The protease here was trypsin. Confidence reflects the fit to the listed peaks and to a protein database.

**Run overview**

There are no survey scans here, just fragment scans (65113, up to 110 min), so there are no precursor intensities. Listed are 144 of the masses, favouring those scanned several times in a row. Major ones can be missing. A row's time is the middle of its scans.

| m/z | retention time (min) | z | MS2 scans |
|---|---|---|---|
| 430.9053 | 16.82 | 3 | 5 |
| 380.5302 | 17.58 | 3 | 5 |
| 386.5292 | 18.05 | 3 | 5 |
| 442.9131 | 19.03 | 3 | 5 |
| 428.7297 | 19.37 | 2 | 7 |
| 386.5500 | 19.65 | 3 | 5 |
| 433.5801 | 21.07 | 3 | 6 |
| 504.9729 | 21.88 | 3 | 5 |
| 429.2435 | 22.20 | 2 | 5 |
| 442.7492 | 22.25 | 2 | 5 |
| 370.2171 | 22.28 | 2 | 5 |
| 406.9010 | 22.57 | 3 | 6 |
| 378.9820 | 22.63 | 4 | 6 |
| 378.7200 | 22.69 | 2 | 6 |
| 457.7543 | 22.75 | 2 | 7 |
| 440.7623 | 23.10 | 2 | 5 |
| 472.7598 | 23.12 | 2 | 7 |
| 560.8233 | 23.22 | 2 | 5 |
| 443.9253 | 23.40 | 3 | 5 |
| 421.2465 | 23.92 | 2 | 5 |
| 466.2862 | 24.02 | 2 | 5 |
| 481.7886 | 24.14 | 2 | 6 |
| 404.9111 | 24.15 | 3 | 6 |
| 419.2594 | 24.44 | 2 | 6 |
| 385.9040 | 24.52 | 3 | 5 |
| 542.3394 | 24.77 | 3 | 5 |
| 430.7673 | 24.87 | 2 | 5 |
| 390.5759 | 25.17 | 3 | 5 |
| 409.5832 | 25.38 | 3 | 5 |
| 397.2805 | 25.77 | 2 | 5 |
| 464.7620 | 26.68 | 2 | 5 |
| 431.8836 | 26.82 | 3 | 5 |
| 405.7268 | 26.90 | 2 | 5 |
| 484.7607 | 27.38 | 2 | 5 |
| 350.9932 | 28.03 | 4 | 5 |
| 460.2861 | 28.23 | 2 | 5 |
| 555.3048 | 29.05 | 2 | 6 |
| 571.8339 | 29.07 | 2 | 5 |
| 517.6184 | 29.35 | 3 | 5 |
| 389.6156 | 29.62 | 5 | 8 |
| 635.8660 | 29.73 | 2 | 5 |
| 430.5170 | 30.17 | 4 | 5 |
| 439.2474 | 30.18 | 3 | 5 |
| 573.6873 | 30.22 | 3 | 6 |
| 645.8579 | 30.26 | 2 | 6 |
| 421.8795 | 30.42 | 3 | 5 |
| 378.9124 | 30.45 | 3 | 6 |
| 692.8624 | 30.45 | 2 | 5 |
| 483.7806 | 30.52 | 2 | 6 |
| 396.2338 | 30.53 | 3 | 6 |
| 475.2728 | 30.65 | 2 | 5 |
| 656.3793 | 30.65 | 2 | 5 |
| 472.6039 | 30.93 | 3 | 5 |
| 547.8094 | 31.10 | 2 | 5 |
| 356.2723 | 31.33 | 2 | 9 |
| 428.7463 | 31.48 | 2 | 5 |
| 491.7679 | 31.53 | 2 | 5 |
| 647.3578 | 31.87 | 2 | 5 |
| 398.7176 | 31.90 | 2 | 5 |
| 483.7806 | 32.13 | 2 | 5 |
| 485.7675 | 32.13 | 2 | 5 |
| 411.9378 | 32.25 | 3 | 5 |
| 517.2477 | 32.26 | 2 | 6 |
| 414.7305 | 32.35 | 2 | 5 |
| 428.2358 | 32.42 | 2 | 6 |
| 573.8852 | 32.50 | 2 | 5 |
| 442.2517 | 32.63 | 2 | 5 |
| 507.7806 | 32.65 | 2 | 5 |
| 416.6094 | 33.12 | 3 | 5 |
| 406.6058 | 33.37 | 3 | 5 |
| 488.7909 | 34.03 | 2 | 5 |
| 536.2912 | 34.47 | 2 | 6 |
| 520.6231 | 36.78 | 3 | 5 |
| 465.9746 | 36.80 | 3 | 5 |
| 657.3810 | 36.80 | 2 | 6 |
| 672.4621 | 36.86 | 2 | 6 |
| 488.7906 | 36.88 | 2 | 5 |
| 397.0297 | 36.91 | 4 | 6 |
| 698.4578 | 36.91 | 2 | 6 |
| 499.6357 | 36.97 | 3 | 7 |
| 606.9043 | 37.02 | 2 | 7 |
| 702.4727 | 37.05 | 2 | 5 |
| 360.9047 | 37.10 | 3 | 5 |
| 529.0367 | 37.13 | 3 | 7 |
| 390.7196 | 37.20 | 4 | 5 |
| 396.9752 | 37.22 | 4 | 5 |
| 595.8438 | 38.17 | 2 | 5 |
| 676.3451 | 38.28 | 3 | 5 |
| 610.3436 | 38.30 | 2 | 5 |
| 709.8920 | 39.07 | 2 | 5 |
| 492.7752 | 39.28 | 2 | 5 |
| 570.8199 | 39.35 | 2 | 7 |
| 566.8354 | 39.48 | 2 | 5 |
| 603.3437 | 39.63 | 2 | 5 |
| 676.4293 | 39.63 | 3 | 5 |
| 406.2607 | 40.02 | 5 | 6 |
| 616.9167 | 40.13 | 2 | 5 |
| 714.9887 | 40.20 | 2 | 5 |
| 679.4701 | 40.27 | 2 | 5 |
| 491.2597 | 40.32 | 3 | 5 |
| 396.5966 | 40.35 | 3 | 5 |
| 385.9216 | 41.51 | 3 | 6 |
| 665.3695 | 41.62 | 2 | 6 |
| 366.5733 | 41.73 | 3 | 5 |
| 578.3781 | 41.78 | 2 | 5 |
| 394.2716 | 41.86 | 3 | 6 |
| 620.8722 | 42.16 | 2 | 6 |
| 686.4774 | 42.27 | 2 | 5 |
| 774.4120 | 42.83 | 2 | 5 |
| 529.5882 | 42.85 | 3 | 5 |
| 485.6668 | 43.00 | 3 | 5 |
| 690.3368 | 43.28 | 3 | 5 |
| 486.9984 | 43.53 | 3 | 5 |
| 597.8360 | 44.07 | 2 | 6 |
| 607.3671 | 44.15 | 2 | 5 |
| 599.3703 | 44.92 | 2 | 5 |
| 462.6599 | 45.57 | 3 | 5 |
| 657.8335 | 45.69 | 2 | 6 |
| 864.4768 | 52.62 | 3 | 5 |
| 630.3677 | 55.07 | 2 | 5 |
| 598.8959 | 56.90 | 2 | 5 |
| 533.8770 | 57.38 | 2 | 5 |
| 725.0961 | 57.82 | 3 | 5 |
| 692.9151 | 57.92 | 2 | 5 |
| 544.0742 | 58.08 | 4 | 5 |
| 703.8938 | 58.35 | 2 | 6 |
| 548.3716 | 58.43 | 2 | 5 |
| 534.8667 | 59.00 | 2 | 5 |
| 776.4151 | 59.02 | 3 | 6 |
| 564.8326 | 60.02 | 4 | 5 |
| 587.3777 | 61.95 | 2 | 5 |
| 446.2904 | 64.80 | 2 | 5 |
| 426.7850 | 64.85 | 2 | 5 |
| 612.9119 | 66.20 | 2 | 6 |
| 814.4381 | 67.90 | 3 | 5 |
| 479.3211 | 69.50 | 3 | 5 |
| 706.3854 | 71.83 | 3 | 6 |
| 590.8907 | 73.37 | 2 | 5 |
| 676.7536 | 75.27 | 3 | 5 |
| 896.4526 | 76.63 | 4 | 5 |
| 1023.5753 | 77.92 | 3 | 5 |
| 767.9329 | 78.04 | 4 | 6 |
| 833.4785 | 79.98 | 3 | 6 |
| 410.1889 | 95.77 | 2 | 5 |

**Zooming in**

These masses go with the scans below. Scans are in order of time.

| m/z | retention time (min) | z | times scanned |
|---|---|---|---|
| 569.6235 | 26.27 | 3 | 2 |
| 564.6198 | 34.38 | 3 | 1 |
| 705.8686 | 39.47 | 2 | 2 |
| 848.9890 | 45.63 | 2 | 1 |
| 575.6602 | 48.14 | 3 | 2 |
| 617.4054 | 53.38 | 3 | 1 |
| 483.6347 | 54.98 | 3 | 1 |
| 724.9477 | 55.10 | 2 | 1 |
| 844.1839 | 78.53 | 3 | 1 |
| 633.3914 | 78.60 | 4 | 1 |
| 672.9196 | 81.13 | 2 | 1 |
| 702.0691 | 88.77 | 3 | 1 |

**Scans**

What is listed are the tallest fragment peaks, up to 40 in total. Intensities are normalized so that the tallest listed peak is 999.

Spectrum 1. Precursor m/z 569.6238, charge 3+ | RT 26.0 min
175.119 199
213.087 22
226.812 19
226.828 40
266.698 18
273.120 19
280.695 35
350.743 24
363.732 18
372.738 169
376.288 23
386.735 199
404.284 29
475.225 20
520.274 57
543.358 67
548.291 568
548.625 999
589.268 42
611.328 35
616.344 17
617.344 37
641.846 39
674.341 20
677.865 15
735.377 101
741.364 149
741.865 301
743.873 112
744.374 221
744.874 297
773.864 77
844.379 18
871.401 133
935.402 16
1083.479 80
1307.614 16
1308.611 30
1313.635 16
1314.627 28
Fragment matches: precursor-CH4SO+++ iso1 = 548.625, precursor-CH4SO+++ = 548.291, y1 = 175.119, b4++ = 386.735, y8-CH4SO = 871.401, y10-CH4SO = 1083.479, b2-NH3 = 543.358, y5 = 589.268, b2++ = 280.695, b1 = 404.284, a1 = 376.288, y4 = 475.225, y2-NH3 = 273.120, y8 = 935.402
Ranked matches: {"[+304.2071]-VRPDM[+15.9949]AQNNADR": "99%"}

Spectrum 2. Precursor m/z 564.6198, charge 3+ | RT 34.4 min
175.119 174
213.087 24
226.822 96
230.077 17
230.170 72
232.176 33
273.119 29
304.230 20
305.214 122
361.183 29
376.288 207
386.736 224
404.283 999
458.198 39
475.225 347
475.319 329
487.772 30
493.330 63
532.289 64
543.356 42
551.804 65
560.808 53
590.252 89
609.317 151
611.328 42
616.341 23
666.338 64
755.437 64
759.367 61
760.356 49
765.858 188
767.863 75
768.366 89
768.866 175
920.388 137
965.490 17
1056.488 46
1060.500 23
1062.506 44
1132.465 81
Against scan 1, the neutral mass is about 15.01 Da lighter. Shared peaks include that scan's b1, b4++, y1 and y4. Moved by the same mass: that scan's y8 to 920.388.
Fragment matches: b1 = 404.283, y4 = 475.225, b4++ = 386.736, a1 = 376.288, y1 = 175.119, b8++ = 609.317, y8 = 920.388, whole tag = 305.214, y5 = 590.252, y10 = 1132.465, b7++ = 551.804, b4-NH3 = 755.437, b9++ = 666.338, b11++ = 759.367, b2-NH3 = 543.356, y4-NH3 = 458.198, b6++ = 487.772, y3 = 361.183, y2-NH3 = 273.119, PD internal = 213.087, N[+0.9840]N internal = 230.077
Ranked matches: {"[+304.2071]-VRPDMAQN[+0.9840]NADR": "99%"}

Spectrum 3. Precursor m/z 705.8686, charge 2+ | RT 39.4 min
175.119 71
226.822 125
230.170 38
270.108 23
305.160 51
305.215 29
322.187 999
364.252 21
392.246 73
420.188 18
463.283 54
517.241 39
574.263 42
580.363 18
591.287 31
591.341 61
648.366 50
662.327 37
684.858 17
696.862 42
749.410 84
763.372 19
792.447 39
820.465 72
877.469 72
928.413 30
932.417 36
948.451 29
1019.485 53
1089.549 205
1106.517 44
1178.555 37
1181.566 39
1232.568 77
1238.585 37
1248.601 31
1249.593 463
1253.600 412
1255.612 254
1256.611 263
Fragment matches: y2 = 322.187, b9 = 1089.549, b5 = 749.410, b1 = 392.246, b7 = 877.469, y1 = 175.119, b3 = 591.341, b2 = 463.283, y10 = 1019.485, y2-NH3 = 305.160, b4 = 648.366, precursor-H2O++ = 696.862, y5-NH3 = 574.263, y4-NH3 = 517.241, y6 = 662.327, y5 = 591.287, whole tag = 305.215, y9 = 948.451, GPD internal = 270.108, a1 = 364.252, y7 = 763.372, y3-NH3 = 420.188
Ranked matches: {"[+304.2071]-SAQGTAGPDFR": "99%"}

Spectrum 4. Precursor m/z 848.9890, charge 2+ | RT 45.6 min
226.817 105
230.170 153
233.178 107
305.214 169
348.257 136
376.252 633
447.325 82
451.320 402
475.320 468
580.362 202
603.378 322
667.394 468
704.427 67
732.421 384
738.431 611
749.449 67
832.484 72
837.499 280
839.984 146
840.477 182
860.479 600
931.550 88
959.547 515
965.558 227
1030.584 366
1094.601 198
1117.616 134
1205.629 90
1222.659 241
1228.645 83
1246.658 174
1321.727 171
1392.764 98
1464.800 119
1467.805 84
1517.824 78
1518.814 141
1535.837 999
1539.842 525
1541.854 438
Fragment matches: b1 = 376.252, y4 = 738.431, b5 = 860.479, b6 = 959.547, y3 = 667.394, b2 = 475.320, y1 = 451.320, b4 = 732.421, b7 = 1030.584, b3 = 603.378, y5 = 837.499, y8 = 1222.659, y6 = 965.558, y2 = 580.362, y7 = 1094.601, precursor-NH3++ = 840.477, b9 = 1246.658, y9 = 1321.727, whole tag = 305.214, precursor-H2O++ = 839.984, a1 = 348.257, b8 = 1117.616, y8-NH3 = 1205.629, a6 = 931.550, b9-H2O = 1228.645, a2 = 447.325, a5 = 832.484, a4 = 704.427
Ranked matches: {"[+304.2071]-AVQEQVASEK[+304.2071]": "99%"}

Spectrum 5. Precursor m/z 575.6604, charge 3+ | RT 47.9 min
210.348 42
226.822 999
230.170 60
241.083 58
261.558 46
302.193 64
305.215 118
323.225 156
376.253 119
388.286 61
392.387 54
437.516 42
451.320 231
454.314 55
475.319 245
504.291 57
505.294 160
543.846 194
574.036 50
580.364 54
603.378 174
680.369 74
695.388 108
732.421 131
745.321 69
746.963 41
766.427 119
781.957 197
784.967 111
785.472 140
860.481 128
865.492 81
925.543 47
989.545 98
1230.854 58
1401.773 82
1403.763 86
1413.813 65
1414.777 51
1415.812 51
Relative to scan 4, this peptide measures about 28.00 Da heavier. The peaks in common include scan 4's b1, b2, b3, b4, b5, y1 and y2. Moved by the same mass: scan 4's y3 to 695.388, y4 to 766.427, y5 to 865.492.
Fragment matches: b2 = 475.319, y1 = 451.320, b3 = 603.378, b4 = 732.421, b5 = 860.481, y4 = 766.427, b1 = 376.253, whole tag = 305.215, y3 = 695.388, y5 = 865.492, y2 = 580.364
Ranked matches: {"[+304.2071]-AVQEQVAS[+27.9949]EK[+304.2071]": "90%"}

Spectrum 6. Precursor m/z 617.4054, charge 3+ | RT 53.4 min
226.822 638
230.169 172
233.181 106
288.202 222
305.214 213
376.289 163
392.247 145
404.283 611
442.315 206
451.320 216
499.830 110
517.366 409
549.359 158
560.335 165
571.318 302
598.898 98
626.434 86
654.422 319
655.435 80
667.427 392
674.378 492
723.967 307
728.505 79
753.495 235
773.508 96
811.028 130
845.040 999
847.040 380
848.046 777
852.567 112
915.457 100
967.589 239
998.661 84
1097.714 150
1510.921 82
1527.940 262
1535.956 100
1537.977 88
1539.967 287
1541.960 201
Fragment matches: b1 = 404.283, b2 = 517.366, y6++ = 667.427, b3 = 654.422, y7++ = 723.967, b6 = 967.589, b4 = 753.495, y1 = 451.320, whole tag = 305.214, y2++ = 442.315, a1 = 376.289, y4++ = 549.359, y4 = 1097.714, b5 = 852.567, y3++ = 499.830, y5++ = 598.898, a3 = 626.434
Ranked matches: {"[+304.2071]-VIHVVDK[+304.2071]K[+304.2071]": "99%"}
Further peaks fit a co-eluting peptide: [+304.2071]-SPANPYAGTDPADLR (3+), giving y2 = 288.202, b3 = 560.335, y5 = 571.318, b4 = 674.378, y9 = 915.457

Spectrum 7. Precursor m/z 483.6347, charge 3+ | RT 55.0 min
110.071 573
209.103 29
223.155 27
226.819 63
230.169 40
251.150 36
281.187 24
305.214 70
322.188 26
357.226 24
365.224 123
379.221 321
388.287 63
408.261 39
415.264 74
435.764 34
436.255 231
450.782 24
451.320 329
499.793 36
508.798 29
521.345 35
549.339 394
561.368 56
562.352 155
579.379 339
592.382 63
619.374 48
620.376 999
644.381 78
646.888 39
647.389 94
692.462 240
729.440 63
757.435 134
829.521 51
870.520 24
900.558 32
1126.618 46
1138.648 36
Fragment matches: b3 = 620.376, imm. H = 110.071, b2 = 549.339, y2 = 579.379, y1 = 451.320, b4++ = 379.221, y3 = 692.462, b1 = 436.255, y2-NH3 = 562.352, b4 = 757.435, y4++ = 415.264, whole tag = 305.214, a3 = 592.382, a4 = 729.440, y2-H2O = 561.368, y4 = 829.521, a1 = 408.261, HL internal = 251.150, b6++ = 499.793, a2 = 521.345, b5++ = 435.764, y5 = 900.558, AH internal = 209.103, HL-CO internal = 223.155, IAH internal = 322.188, b5 = 870.520, y5++ = 450.782
Ranked matches: {"[+304.2071]-MIAHLQK[+304.2071]": "99%"}

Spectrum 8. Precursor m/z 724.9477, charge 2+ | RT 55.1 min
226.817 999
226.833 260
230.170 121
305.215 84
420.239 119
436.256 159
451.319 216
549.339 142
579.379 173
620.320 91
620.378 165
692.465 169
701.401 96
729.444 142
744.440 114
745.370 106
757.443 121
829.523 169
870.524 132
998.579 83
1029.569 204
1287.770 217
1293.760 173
Same neutral mass as scan 7, at another charge and at about the same time. Recurring here: scan 7's b2, b3, b4, b5, y1, y2, y3 and y4.
Fragment matches: y1 = 451.319, y2 = 579.379, y4 = 829.523, y3 = 692.465, b3 = 620.378, b1 = 436.256, b2 = 549.339, a4 = 729.444, b5 = 870.524, b4 = 757.443, whole tag = 305.215, b6 = 998.579
Ranked matches: {"[+304.2071]-MIAHLQK[+304.2071]": "99%"}

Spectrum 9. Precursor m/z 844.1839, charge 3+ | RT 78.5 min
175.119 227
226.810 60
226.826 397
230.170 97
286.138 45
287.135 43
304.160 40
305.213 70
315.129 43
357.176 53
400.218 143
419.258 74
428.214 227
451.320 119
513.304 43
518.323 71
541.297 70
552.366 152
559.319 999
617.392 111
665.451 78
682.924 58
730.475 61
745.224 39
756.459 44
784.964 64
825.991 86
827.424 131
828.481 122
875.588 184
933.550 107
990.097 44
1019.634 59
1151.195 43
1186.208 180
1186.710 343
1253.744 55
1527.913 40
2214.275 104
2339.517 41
Fragment matches: y5 = 875.588, y2 = 552.366, b10++ = 828.481, y1 = 451.320, b3 = 617.392, b12++ = 933.550, y3 = 665.451, b1 = 419.258, b2 = 518.323, whole tag = 305.213, b9++ = 784.964, b4 = 730.475, y7 = 1019.634, b7++ = 682.924, y9 = 1253.744, b8++ = 756.459, b13++ = 990.097
Ranked matches: {"[+304.2071]-NVVIDK[+304.2071]SFGSPLITK[+304.2071]": "99%"}

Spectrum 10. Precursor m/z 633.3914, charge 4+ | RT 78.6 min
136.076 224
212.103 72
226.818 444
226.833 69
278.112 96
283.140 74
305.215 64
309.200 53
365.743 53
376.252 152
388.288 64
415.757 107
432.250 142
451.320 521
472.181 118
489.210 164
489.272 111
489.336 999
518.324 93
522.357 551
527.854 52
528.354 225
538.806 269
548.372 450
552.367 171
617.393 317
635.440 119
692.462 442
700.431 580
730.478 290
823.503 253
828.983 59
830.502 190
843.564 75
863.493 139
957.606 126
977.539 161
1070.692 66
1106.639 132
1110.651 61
Same neutral mass as scan 9, in a different charge state and at about the same time. The peaks in common include that scan's b2, b3, b4, y1 and y2.
Fragment matches: y1 = 451.320, b3 = 617.393, b4 = 730.478, y2 = 552.367, b2 = 518.324, whole tag = 305.215
Ranked matches: {"[+304.2071]-NVVIDK[+304.2071]SFGSPLITK[+304.2071]": "90%"}
Further peaks fit a co-eluting peptide: [+304.2071]-AIPNYNVMGLAK[+304.2071] (3+), giving b2 = 489.336, y2 = 522.357, y3 = 635.440, y4 = 692.462, b4 = 700.431, y5 = 823.503, b5 = 863.493, b6 = 977.539

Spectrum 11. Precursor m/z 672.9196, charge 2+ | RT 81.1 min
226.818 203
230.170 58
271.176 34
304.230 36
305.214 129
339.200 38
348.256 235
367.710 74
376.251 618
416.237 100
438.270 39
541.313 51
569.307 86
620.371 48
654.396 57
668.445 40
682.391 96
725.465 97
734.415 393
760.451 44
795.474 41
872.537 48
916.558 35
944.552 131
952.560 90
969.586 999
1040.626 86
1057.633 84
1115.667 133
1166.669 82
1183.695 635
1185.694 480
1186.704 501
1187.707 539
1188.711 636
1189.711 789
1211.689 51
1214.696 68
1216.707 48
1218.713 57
Fragment matches: y9 = 969.586, b1 = 376.251, b5 = 734.415, a1 = 348.256, b7 = 944.552, whole tag = 305.214, y7 = 725.465, y9-NH3 = 952.560, PFGGPL internal = 569.307, b8 = 1057.633, y8 = 872.537, b3 = 620.371, y6 = 668.445, a7 = 916.558, y2-NH3 = 271.176
Ranked matches: {"[+304.2071]-APFGGPLLIR": "99%"}

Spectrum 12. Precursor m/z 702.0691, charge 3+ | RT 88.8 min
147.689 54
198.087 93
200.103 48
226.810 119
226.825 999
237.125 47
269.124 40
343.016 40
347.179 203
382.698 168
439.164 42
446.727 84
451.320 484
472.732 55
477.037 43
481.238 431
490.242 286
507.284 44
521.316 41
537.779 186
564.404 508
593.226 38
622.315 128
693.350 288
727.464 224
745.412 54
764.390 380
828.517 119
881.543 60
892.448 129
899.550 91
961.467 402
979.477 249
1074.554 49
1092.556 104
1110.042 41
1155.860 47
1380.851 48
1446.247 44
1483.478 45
Fragment matches: y2 = 564.404, y1 = 451.320, b6-H2O = 961.467, b4 = 764.390, b3 = 693.350, b6 = 979.477, y3 = 727.464, b5 = 892.448, b2 = 622.315, y4 = 828.517, b7 = 1092.556, y5 = 899.550, y5-H2O = 881.543, b7-H2O = 1074.554, AQ internal = 200.103, b1 = 507.284
Ranked matches: {"[+304.2071]-W[+15.9949]DAAQSLLATYIK[+304.2071]": "90%"}

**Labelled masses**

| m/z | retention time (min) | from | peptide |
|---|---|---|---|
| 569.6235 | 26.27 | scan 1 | [+304.2071]-VRPDM[+15.9949]AQNNADR |
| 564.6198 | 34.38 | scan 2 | [+304.2071]-VRPDMAQN[+0.9840]NADR |
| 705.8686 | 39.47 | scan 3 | [+304.2071]-SAQGTAGPDFR |
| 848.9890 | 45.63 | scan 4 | [+304.2071]-AVQEQVASEK[+304.2071] |
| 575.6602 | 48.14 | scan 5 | [+304.2071]-AVQEQVAS[+27.9949]EK[+304.2071] |
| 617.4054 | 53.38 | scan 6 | [+304.2071]-VIHVVDK[+304.2071]K[+304.2071] |
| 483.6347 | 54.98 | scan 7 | [+304.2071]-MIAHLQK[+304.2071] |
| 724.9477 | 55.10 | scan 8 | [+304.2071]-MIAHLQK[+304.2071] |
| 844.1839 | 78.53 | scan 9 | [+304.2071]-NVVIDK[+304.2071]SFGSPLITK[+304.2071] |
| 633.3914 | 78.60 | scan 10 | [+304.2071]-NVVIDK[+304.2071]SFGSPLITK[+304.2071] |
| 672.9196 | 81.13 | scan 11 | [+304.2071]-APFGGPLLIR |
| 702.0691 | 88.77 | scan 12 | [+304.2071]-W[+15.9949]DAAQSLLATYIK[+304.2071] |